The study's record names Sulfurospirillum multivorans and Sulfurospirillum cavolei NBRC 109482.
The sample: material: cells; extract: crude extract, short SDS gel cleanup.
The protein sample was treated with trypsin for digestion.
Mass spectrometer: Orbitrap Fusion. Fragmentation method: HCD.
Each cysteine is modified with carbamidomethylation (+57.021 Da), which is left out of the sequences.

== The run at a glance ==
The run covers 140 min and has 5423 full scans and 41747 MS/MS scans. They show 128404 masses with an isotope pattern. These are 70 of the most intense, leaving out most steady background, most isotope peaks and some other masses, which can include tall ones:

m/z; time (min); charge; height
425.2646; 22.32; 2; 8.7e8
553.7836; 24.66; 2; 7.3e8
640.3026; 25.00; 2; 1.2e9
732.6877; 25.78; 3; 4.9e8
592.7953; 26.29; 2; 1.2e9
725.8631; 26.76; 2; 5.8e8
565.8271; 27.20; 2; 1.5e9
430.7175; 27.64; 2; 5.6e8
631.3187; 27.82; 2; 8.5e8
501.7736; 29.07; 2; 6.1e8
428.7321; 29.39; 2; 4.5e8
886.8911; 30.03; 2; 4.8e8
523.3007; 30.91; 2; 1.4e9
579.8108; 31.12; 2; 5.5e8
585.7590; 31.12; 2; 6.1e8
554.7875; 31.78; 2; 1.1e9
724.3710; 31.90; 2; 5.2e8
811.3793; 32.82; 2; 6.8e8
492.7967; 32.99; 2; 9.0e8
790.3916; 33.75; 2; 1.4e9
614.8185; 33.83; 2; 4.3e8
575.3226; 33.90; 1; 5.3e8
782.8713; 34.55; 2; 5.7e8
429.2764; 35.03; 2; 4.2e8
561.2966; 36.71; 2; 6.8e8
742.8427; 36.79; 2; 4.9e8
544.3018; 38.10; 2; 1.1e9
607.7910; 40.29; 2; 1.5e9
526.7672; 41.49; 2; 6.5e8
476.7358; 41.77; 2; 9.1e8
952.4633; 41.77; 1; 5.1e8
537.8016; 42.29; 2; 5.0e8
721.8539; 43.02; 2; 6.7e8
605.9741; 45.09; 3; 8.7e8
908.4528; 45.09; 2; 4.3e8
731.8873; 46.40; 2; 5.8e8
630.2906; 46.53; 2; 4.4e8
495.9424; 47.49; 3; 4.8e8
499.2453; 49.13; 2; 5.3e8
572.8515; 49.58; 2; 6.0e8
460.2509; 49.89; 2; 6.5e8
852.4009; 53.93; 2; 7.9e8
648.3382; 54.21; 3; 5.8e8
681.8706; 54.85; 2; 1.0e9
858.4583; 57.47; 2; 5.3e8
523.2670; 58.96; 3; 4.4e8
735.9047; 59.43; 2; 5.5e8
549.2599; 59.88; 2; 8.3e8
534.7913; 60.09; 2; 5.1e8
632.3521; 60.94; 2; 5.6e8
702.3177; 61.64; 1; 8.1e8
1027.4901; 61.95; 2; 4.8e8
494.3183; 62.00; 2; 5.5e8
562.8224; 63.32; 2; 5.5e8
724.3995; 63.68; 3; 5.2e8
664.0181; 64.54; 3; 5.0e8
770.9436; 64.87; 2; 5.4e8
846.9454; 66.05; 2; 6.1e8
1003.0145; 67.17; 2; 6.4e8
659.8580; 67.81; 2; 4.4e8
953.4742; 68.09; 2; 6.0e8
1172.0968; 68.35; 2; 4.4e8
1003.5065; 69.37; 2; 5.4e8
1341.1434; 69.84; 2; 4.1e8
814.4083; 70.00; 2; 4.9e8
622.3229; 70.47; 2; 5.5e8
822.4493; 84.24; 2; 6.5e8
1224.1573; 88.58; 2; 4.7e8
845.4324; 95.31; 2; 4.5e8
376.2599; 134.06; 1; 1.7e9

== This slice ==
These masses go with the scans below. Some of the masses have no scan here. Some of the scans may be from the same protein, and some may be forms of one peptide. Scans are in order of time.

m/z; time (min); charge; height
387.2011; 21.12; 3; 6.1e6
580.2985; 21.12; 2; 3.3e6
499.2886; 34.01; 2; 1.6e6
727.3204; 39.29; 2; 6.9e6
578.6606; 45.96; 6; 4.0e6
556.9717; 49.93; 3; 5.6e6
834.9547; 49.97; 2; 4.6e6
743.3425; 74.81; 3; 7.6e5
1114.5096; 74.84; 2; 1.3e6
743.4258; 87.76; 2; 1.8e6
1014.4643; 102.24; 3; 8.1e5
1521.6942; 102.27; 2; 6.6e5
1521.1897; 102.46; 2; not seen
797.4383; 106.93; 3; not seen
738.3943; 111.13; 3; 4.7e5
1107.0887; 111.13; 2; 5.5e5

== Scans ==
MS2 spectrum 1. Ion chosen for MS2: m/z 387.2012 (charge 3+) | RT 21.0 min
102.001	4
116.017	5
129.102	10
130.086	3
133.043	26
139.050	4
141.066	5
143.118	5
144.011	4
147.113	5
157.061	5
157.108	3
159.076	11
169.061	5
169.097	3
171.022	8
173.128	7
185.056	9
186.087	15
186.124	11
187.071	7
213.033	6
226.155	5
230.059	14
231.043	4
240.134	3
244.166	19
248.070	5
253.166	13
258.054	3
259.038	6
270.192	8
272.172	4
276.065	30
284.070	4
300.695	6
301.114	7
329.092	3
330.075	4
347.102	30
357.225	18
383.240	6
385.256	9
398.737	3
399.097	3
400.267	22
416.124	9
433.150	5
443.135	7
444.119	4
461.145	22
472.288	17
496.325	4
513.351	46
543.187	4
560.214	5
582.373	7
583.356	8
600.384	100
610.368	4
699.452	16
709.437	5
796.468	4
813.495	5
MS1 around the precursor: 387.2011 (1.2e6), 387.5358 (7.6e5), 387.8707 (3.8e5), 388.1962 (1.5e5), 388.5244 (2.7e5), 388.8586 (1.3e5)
Likeliest peptide: CDANVSIRPK
Match probability: 99%
Not ruled out: none found
From: Aspartyl/glutamyl-tRNA(Asn/Gln) amidotransferase subunit B (gatB, A0AA86ALF9)
Marked peaks:
- y5, 600.38
- y4, 513.35
- b2, 276.07
- b3, 347.10
- a1, 133.04
- y3, 400.27
- b4, 461.15
- y2, 244.17
- SIR internal, 357.23
- y6, 699.45
- AN internal, 186.09
- DA-CO internal, 159.08
- y1-H2O, 129.10
- IR internal, 270.19
- y5-NH3, 583.36
- DA internal, 187.07
- DAN internal, 301.11
- b4-H2O, 443.14
- y5-H2O, 582.37
- y5++, 300.70
- y3-NH3, 383.24
- y7, 813.50
- a4, 433.15
- y1, 147.11
- b5, 560.21
- a2, 248.07
- y2-H2O, 226.16
- y4-NH3, 496.33
- b4-NH3, 444.12
- y7-NH3, 796.47
- b5-NH3, 543.19
- y1-NH3, 130.09
- b2-H2O, 258.05
- b3-H2O, 329.09
- y7-NH3++, 398.74

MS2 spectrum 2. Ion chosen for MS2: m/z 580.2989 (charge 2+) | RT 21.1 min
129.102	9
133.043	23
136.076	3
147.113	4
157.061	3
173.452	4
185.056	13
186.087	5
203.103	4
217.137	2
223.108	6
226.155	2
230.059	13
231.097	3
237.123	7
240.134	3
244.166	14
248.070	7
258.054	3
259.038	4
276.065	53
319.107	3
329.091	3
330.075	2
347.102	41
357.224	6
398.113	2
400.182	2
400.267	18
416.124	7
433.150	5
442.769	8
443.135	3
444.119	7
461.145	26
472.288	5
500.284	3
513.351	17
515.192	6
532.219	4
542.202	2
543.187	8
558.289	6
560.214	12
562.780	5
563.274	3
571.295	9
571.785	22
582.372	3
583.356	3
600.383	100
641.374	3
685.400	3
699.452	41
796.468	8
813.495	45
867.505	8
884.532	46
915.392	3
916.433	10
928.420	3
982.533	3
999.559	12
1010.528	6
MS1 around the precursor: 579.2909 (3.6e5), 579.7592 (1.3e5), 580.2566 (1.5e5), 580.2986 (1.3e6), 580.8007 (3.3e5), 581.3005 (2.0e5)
The same neutral mass as scan 1, at another charge and at about the same time. The peaks in common include that scan's b5, y1, y2, y3, y4, y5, y6 and y7.
Likeliest peptide: CDANVSIRPK
Match probability: 99%
Not ruled out: none found
From: Aspartyl/glutamyl-tRNA(Asn/Gln) amidotransferase subunit B (gatB, A0AA86ALF9)
Marked peaks:
- y5, 600.38
- b2, 276.07
- y8, 884.53
- y7, 813.50
- y6, 699.45
- b3, 347.10
- b4, 461.15
- a1, 133.04
- prec-NH3++, 571.79
- y3, 400.27
- y4, 513.35
- y2, 244.17
- y9, 999.56
- b5, 560.21
- b8, 916.43
- prec-H2O++, 571.30
- y1-H2O, 129.10
- y8++, 442.77
- b5-NH3, 543.19
- y7-NH3, 796.47
- y8-NH3, 867.51
- a2, 248.07
- b4-NH3, 444.12
- SIR internal, 357.22
- AN internal, 186.09
- a4, 433.15
- a5, 532.22
- y1, 147.11
- b4-H2O, 443.14
- y9-NH3, 982.53
- b3-H2O, 329.09
- b2-H2O, 258.05
- y5-NH3, 583.36
- y5-H2O, 582.37
- a3, 319.11
- y9++, 500.28
- y2-H2O, 226.16
- DANV internal, 400.18
- b5-H2O, 542.20

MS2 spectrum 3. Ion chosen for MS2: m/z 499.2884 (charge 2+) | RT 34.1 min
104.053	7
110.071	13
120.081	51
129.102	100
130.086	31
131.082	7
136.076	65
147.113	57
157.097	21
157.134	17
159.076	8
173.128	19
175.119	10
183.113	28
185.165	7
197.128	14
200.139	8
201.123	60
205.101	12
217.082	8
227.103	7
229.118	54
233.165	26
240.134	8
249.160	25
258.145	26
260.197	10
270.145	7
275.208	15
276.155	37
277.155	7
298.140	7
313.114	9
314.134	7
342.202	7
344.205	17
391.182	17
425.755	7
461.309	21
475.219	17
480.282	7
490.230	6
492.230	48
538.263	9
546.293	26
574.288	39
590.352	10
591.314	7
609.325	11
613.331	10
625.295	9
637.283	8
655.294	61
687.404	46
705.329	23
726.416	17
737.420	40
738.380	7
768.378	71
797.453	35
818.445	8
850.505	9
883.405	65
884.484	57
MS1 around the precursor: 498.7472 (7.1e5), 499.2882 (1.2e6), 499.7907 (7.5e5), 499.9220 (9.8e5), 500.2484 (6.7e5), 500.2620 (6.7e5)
Likeliest peptide: FLKEYGIK
Match probability: 99%
Not ruled out: none found
From: Aspartyl/glutamyl-tRNA(Asn/Gln) amidotransferase subunit B (gatB, A0AA86ALF9)
Marked peaks:
- y1-H2O, 129.10
- immonium Y, 136.08
- y1, 147.11
- immonium F, 120.08
- y6, 737.42
- y1-NH3, 130.09
- a2, 233.17
- y5, 609.33
- y2, 260.20
- y7, 850.51
- y4, 480.28
- y5-H2O, 591.31
- b6, 738.38
- y7++, 425.76
Likely interfering peptide: LDLYTDEK, charge 2, m/z 498.75; its peaks: b2 229.12, y2 276.16, b3 342.20, y3 391.18, y4 492.23, y5 655.29, y6 768.38, y7 883.41

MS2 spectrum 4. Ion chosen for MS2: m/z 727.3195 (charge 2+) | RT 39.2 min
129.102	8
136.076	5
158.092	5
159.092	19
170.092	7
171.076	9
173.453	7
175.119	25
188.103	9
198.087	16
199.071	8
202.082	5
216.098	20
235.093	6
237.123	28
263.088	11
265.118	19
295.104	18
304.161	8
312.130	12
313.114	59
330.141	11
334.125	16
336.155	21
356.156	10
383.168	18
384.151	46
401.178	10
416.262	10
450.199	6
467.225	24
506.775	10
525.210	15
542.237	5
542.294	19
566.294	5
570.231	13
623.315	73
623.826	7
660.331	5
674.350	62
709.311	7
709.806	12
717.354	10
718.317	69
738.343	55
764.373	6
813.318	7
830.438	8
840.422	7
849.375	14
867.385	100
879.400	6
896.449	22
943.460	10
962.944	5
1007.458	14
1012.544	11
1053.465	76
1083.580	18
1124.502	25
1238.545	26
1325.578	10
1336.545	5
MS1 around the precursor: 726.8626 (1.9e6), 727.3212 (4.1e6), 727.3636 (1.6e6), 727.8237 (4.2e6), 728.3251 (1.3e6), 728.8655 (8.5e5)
Likeliest peptide: QSNAWEDGVYER
Match probability: 99%
Not ruled out: none found
From: Aspartyl/glutamyl-tRNA(Asn/Gln) amidotransferase subunit B (gatB, A0AA86ALF9)
Marked peaks:
- y7, 867.39
- y8, 1053.47
- y5, 623.32
- prec-H2O++, 718.32
- b3-NH3, 313.11
- y6, 738.34
- b4-NH3, 384.15
- y10, 1238.55
- y9, 1124.50
- y1, 175.12
- y3, 467.23
- b2, 216.10
- immonium W, 159.09
- b4-H2O, 383.17
- b2-H2O, 198.09
- y7-H2O, 849.38
- b5-NH3, 570.23
- b3-H2O, 312.13
- b3, 330.14
- b4, 401.18
- y11, 1325.58
- a2, 188.10
- b2-NH3, 199.07
- y2, 304.16
- b7-H2O, 813.32
- y3-NH3, 450.20
- immonium Y, 136.08
- y1-NH3, 158.09
- y4, 566.29
- SN internal, 202.08

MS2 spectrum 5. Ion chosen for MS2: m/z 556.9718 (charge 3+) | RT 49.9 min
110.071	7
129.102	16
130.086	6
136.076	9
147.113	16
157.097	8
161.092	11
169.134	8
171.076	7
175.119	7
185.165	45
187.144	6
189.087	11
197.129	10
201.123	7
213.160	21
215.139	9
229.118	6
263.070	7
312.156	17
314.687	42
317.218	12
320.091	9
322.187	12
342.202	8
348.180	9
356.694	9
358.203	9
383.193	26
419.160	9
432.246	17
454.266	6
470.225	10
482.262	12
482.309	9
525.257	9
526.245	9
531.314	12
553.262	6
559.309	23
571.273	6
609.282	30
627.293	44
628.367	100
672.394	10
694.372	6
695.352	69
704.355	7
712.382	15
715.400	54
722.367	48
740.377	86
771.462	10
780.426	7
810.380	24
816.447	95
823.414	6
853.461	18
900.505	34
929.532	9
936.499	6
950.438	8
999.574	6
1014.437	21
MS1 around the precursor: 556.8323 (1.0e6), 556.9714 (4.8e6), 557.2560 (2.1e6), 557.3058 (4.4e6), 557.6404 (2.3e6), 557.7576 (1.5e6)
Likeliest peptide: LSHGMTLITSPVDAVK
Match probability: 99%
Not ruled out: none found
From: Aspartyl/glutamyl-tRNA(Asn/Gln) amidotransferase subunit B (gatB, A0AA86ALF9)
Marked peaks:
- y6, 628.37
- y8, 816.45
- b7, 740.38
- y7, 715.40
- b7-H2O, 722.37
- b6, 627.29
- y6++, 314.69
- b6-H2O, 609.28
- PVDA internal, 383.19
- b8, 853.46
- PVD internal, 312.16
- y4, 432.25
- y1, 147.11
- y1-H2O, 129.10
- a7, 712.38
- PVDAV internal, 482.26
- y3, 317.22
- y5, 531.31
- TS-CO internal, 161.09
- TS internal, 189.09
- PV internal, 197.13
- y9, 929.53
- y7++, 358.20
- b5, 526.25
- TL internal, 215.14
- PV-CO internal, 169.13
- b2, 201.12
- TS-H2O internal, 171.08
- immonium H, 110.07
- y1-NH3, 130.09
- TL-CO internal, 187.14
- b9-H2O, 936.50

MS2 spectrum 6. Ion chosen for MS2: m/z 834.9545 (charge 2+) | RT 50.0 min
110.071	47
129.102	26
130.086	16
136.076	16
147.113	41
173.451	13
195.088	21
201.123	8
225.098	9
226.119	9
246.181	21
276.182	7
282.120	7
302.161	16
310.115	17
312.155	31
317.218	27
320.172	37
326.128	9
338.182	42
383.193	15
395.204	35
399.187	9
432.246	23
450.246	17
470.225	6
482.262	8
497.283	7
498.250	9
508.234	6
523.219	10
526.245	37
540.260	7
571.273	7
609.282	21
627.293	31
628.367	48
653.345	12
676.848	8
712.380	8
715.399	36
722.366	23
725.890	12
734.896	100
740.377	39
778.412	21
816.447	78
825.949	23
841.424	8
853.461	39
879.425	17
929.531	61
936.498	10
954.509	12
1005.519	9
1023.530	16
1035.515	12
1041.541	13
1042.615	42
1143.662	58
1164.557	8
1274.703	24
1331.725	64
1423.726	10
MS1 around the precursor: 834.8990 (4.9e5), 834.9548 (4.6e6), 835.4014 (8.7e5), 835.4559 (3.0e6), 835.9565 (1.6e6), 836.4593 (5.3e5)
Same neutral mass as scan 5, in a different charge state and at about the same time. The peaks in common include scan 5's b8, y1, y3, y4, y6, y7, y8 and y9.
Likeliest peptide: LSHGMTLITSPVDAVK
Match probability: 99%
Not ruled out: none found
From: Aspartyl/glutamyl-tRNA(Asn/Gln) amidotransferase subunit B (gatB, A0AA86ALF9)
Marked peaks:
- y14++, 734.90
- y8, 816.45
- y13, 1331.73
- y9, 929.53
- y11, 1143.66
- y6, 628.37
- immonium H, 110.07
- b3, 338.18
- y10, 1042.62
- y1, 147.11
- b7, 740.38
- b8, 853.46
- b5, 526.25
- b3-H2O, 320.17
- y7, 715.40
- b4, 395.20
- b6, 627.29
- PVD internal, 312.16
- y3, 317.22
- y1-H2O, 129.10
- y12, 1274.70
- b7-H2O, 722.37
- y4, 432.25
- prec-H2O++, 825.95
- y15++, 778.41
- y2, 246.18
- HG internal, 195.09
- b6-H2O, 609.28
- b10-H2O, 1023.53
- y1-NH3, 130.09
- PVDA internal, 383.19
- b10, 1041.54
- y14-H2O++, 725.89
- b9, 954.51
- b9-H2O, 936.50
- b14, 1423.73
- a5, 498.25
- HGM internal, 326.13
- SPVD internal, 399.19
- SH internal, 225.10
- a7, 712.38
- PVDAV internal, 482.26
- b13++, 676.85
- b2, 201.12
- SHG internal, 282.12
- b5-H2O, 508.23

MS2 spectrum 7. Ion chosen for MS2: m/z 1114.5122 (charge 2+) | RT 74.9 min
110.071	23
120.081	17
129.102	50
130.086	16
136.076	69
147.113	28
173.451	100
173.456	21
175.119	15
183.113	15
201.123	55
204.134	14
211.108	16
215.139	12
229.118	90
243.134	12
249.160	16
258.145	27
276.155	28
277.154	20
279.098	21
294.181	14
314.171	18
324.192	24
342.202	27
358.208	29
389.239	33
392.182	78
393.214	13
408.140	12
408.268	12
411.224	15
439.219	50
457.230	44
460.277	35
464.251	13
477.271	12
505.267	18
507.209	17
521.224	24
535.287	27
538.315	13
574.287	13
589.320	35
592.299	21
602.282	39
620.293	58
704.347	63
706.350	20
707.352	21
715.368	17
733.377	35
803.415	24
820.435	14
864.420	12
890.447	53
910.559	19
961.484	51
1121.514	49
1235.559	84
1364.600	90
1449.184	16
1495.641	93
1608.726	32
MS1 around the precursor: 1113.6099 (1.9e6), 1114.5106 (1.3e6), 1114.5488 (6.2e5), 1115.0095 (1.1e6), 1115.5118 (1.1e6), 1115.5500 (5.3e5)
Likeliest peptide: EVLDYLMENCASVDEAIEK
Match probability: 99%
Not ruled out: none found
From: Aspartyl/glutamyl-tRNA(Asn/Gln) amidotransferase subunit B (gatB, A0AA86ALF9)
Marked peaks:
- y13, 1495.64
- y12, 1364.60
- b2, 229.12
- y11, 1235.56
- LDY internal, 392.18
- immonium Y, 136.08
- y6, 704.35
- b5, 620.29
- a2, 201.12
- y8, 890.45
- y9, 961.48
- b4-H2O, 439.22
- y1-H2O, 129.10
- y10, 1121.51
- b4, 457.23
- b5-H2O, 602.28
- y4, 460.28
- y5, 589.32
- b6, 733.38
- y3, 389.24
- y14, 1608.73
- y2, 276.16
- y1, 147.11
- y2-H2O, 258.15
- b3, 342.20
- y7, 803.42
- b3-H2O, 324.19
- a5, 592.30
- DY internal, 279.10
- YL internal, 277.15
- LDYL internal, 505.27
- EAI internal, 314.17
- b6-H2O, 715.37
- YL-CO internal, 249.16
- y1-NH3, 130.09
- b2-H2O, 211.11
- IE internal, 243.13
- b7, 864.42
- IE-CO internal, 215.14

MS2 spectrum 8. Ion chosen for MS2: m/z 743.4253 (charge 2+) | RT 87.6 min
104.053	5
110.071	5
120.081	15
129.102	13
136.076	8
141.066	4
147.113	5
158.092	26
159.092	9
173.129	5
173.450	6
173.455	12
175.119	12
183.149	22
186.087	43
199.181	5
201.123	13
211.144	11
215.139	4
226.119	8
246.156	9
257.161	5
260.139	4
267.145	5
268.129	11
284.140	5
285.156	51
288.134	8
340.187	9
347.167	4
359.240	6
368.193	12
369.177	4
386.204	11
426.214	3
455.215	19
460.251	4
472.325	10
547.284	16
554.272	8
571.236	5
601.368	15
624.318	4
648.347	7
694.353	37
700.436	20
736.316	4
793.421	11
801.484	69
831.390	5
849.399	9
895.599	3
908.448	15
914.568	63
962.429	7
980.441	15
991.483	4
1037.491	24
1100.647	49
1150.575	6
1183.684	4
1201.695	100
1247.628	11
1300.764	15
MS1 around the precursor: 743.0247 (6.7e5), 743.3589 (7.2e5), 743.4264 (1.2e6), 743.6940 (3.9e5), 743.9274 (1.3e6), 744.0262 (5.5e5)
Likeliest peptide: NAVTWLTVELLAR
Match probability: 99%
Not ruled out: none found
From: Aspartyl/glutamyl-tRNA(Asn/Gln) amidotransferase subunit B (gatB, A0AA86ALF9)
Marked peaks:
- y10, 1201.70
- y7, 801.48
- y8, 914.57
- b3, 285.16
- y9, 1100.65
- b2, 186.09
- a2, 158.09
- y6, 700.44
- y5, 601.37
- y11, 1300.76
- VT internal, 201.12
- y1, 175.12
- b4-H2O, 368.19
- b3-NH3, 268.13
- b4, 386.20
- y4, 472.33
- immonium W, 159.09
- y2, 246.16
- b5-H2O, 554.27
- TW internal, 288.13
- y3, 359.24
- b3-H2O, 267.15
- a3, 257.16
- VT-CO internal, 173.13
- b4-NH3, 369.18
- y10-H2O, 1183.68
- TW-CO internal, 260.14
- LT internal, 215.14

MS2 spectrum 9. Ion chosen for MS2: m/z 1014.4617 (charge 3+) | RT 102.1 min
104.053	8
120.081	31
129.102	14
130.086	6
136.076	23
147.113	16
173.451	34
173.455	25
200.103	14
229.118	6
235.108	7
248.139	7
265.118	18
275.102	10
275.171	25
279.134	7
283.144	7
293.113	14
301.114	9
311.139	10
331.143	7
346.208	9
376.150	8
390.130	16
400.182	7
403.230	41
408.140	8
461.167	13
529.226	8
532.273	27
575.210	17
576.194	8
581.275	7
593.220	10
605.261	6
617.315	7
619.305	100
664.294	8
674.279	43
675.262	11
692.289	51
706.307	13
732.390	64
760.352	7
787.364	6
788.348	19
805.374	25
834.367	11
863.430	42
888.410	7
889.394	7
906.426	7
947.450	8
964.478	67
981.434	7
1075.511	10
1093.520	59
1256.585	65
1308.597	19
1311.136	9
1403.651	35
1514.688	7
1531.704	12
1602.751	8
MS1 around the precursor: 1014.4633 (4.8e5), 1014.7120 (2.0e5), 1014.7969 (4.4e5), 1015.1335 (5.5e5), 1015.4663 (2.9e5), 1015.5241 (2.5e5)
Likeliest peptide: EYDANVITSSVEMAQFYETMISEGAGAK
Match probability: 99%
Not ruled out: none found
From: Aspartyl/glutamyl-tRNA(Asn/Gln) amidotransferase subunit B (gatB, A0AA86ALF9)
Marked peaks:
- y7, 619.31
- y10, 964.48
- y12, 1256.59
- y8, 732.39
- y11, 1093.52
- b6, 692.29
- b6-H2O, 674.28
- y9, 863.43
- y5, 403.23
- y13, 1403.65
- immonium F, 120.08
- y6, 532.27
- b7, 805.37
- y3, 275.17
- immonium Y, 136.08
- b7-NH3, 788.35
- b12, 1308.60
- a2, 265.12
- b5-H2O, 575.21
- b3-H2O, 390.13
- y1, 147.11
- AQ internal, 200.10
- b2, 293.11
- y1-H2O, 129.10
- b4-H2O, 461.17
- y14, 1531.70
- b6-NH3, 675.26
- b2-H2O, 275.10
- b5, 593.22
- y11-H2O, 1075.51
- FY internal, 311.14
- DAN internal, 301.11
- y4, 346.21
- a6, 664.29
- b5-NH3, 576.19
- immonium M, 104.05
- b3, 408.14
- y15, 1602.75
- y10-NH3, 947.45
- y14-NH3, 1514.69
- b8-NH3, 889.39
- MAQ internal, 331.14
- b8-H2O, 888.41
- DANV internal, 400.18
- b8, 906.43
- FY-CO internal, 283.14
- VE internal, 229.12
- b7-H2O, 787.36
- y1-NH3, 130.09

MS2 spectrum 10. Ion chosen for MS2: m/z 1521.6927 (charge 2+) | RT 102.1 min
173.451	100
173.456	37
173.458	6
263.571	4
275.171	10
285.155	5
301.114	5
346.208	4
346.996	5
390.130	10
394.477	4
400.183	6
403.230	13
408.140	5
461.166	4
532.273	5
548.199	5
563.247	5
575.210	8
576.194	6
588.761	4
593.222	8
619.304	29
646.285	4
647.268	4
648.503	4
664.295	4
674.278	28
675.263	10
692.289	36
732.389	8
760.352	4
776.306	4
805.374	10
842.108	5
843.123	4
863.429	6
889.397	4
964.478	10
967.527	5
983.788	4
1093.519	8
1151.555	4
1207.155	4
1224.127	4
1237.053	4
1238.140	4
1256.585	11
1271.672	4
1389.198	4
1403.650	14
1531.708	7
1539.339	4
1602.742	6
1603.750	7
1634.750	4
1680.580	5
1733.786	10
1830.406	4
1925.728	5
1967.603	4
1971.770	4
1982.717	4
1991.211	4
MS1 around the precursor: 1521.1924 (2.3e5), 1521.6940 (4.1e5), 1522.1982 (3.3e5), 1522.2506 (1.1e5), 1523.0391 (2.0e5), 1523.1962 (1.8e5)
Likeliest peptide: EYDANVITSSVEMAQFYETMISEGAGAK via the M+1 peak
Match probability: 99%
Not ruled out: none found
From: Aspartyl/glutamyl-tRNA(Asn/Gln) amidotransferase subunit B (gatB, A0AA86ALF9)
Marked peaks:
- b6, 692.29
- y7, 619.30
- b6-H2O, 674.28
- y13, 1403.65
- y5, 403.23
- y12, 1256.59
- y16, 1733.79
- b7, 805.37
- y3, 275.17
- b3-H2O, 390.13
- y10, 964.48
- b6-NH3, 675.26
- b5, 593.22
- b5-H2O, 575.21
- y11, 1093.52
- y8, 732.39
- y15 iso1, 1603.75
- y14, 1531.71
- y15, 1602.74
- b5-NH3, 576.19
- DANV internal, 400.18
- y9, 863.43
- ANV internal, 285.16
- b3, 408.14
- DAN internal, 301.11
- y6, 532.27
- a6, 664.30
- b8-NH3, 889.40
- b4-H2O, 461.17
- y4, 346.21

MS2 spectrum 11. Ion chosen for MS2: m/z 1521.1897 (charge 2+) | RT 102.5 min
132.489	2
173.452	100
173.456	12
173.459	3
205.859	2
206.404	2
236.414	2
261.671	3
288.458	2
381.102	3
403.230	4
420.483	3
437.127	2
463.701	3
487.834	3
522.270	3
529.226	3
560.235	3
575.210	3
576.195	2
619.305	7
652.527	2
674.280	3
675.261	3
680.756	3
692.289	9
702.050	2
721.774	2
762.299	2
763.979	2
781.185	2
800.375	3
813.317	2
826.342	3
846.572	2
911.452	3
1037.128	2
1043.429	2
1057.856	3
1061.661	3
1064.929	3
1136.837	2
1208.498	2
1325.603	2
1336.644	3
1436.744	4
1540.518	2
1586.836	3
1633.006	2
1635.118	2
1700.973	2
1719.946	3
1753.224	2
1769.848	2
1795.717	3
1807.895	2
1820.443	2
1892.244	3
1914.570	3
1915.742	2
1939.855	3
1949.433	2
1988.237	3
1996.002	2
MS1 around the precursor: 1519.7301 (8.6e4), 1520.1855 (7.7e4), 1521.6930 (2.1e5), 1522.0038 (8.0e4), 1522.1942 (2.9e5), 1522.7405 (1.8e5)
The same neutral mass as scan 9, in a different charge state and at about the same time. Shared peaks include scan 9's b6, y5 and y7.
Likeliest peptide: EYDANVITSSVEMAQFYETMISEGAGAK
Match probability: 60%
Not ruled out: none found
From: Aspartyl/glutamyl-tRNA(Asn/Gln) amidotransferase subunit B (gatB, A0AA86ALF9), if the peptide is right
Marked peaks:
- b6, 692.29
- y7, 619.31
- y5, 403.23
- b6-H2O, 674.28
- b5-H2O, 575.21
- b6-NH3, 675.26
- b5-NH3, 576.20

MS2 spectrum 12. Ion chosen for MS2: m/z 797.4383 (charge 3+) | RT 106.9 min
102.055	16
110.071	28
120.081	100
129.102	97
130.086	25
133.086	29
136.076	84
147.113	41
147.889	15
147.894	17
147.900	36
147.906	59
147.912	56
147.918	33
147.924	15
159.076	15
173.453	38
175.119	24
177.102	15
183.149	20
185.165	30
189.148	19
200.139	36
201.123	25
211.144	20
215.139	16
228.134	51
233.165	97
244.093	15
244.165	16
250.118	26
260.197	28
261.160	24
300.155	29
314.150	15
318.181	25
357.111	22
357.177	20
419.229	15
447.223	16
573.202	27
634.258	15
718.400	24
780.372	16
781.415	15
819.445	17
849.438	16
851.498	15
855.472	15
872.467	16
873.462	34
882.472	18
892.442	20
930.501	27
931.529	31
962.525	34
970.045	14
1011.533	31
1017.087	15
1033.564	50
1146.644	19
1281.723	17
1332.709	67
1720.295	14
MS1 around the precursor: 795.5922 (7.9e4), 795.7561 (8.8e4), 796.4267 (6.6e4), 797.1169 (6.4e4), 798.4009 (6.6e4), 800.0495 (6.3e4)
Likeliest peptide: unknown

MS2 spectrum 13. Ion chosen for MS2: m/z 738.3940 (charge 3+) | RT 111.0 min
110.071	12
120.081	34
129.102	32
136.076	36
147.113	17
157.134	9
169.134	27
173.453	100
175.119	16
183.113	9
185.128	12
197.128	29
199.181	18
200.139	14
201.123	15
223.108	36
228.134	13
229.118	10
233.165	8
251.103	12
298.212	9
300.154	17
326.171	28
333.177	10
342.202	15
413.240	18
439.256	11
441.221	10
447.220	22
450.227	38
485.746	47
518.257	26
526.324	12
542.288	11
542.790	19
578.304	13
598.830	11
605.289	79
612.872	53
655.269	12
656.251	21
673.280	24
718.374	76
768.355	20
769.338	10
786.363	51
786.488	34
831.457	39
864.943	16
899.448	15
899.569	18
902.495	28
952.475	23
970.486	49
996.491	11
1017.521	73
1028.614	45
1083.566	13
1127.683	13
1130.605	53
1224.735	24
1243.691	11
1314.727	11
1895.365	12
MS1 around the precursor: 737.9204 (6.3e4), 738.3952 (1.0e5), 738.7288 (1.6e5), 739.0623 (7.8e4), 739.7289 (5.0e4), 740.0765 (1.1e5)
Likeliest peptide: QVSDDGAILAIIDAIISANADK
Match probability: 99%
Not ruled out: none found
From: Aspartyl/glutamyl-tRNA(Asn/Gln) amidotransferase subunit B (gatB, A0AA86ALF9)
Marked peaks:
- y6, 605.29
- y7, 718.37
- y10, 1017.52
- y11, 1130.61
- b8, 786.36
- b10, 970.49
- y8, 831.46
- y1-H2O, 129.10
- y9, 902.50
- y5, 518.26
- b7, 673.28
- b10-H2O, 952.48
- y4, 447.22
- b7-NH3, 656.25
- b8-H2O, 768.36
- AIID internal, 413.24
- y1, 147.11
- IDA internal, 300.15
- b9, 899.45
- IS internal, 201.12
- IID internal, 342.20
- a2, 200.14
- b11, 1083.57
- b2, 228.13
- AI internal, 185.13
- b7-H2O, 655.27
- y13, 1314.73
- y12, 1243.69
- ID internal, 229.12
- y3, 333.18
- b8-NH3, 769.34
- AI-CO internal, 157.13
- IS-H2O internal, 183.11
- AIL internal, 298.21

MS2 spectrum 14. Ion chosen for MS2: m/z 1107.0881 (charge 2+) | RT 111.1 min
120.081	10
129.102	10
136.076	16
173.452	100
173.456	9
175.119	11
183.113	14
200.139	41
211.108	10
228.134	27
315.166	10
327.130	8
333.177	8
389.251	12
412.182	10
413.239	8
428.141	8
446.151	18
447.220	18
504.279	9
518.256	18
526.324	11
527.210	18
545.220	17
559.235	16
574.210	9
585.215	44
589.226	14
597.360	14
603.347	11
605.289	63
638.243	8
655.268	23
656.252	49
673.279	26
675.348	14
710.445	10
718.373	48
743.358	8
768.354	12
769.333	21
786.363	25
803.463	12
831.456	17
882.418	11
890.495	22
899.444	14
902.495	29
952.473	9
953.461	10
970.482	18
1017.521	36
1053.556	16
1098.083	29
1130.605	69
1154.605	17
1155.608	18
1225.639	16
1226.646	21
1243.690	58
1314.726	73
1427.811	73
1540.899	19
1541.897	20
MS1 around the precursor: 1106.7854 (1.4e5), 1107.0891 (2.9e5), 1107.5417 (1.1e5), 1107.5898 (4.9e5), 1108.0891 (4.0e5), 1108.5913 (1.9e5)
Same neutral mass as scan 13, at another charge and at about the same time. The peaks in common include that scan's y6, y7, y8, y9, y10, y11, y12 and y13.
Likeliest peptide: QVSDDGAILAIIDAIISANADK
Match probability: 99%
Not ruled out: none found
From: Aspartyl/glutamyl-tRNA(Asn/Gln) amidotransferase subunit B (gatB, A0AA86ALF9)
Marked peaks:
- y14, 1427.81
- y13, 1314.73
- y11, 1130.61
- y6, 605.29
- y12, 1243.69
- b7-NH3, 656.25
- y7, 718.37
- b6-NH3, 585.22
- a2, 200.14
- y10, 1017.52
- prec-H2O++, 1098.08
- y9, 902.50
- b2, 228.13
- b7, 673.28
- b8, 786.36
- b7-H2O, 655.27
- b8-NH3, 769.33
- y15 iso1, 1541.90
- y15, 1540.90
- y4, 447.22
- b5-H2O, 527.21
- b10, 970.48
- y5, 518.26
- y8, 831.46
- b5, 545.22
- b9, 899.44
- b8-H2O, 768.35
- b9-NH3, 882.42
- b4-H2O, 412.18
- b2-NH3, 211.11
- y1-H2O, 129.10
- b10-NH3, 953.46
- b3, 315.17
- b10-H2O, 952.47
- y3, 333.18
- AIID internal, 413.24

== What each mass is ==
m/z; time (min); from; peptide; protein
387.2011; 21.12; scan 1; CDANVSIRPK; gatB
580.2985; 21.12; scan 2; CDANVSIRPK; gatB
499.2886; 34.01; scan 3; FLKEYGIK; gatB
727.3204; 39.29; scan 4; QSNAWEDGVYER; gatB
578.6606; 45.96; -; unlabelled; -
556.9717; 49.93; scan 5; LSHGMTLITSPVDAVK; gatB
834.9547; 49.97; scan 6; LSHGMTLITSPVDAVK; gatB
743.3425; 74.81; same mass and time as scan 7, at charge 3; EVLDYLMENCASVDEAIEK; gatB
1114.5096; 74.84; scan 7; EVLDYLMENCASVDEAIEK; gatB
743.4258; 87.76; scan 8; NAVTWLTVELLAR; gatB
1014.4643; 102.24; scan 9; EYDANVITSSVEMAQFYETMISEGAGAK; gatB
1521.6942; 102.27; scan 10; EYDANVITSSVEMAQFYETMISEGAGAK via the M+1 peak; gatB
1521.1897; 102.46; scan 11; EYDANVITSSVEMAQFYETMISEGAGAK (uncertain); gatB, if the peptide is right
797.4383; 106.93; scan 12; unlabelled; -
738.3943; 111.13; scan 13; QVSDDGAILAIIDAIISANADK; gatB
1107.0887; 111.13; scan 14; QVSDDGAILAIIDAIISANADK; gatB

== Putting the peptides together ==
- Scans 1, 2, 3, 4, 5, 6, 7, 8, 9, 10, 13 and 14: 8 peptides of Aspartyl/glutamyl-tRNA(Asn/Gln) amidotransferase subunit B (gatB, A0AA86ALF9). These scans cover residues 192-201, 232-243, 306-370, 390-408 and 413-434 of its 476 residues. Scan 11 may belong here too.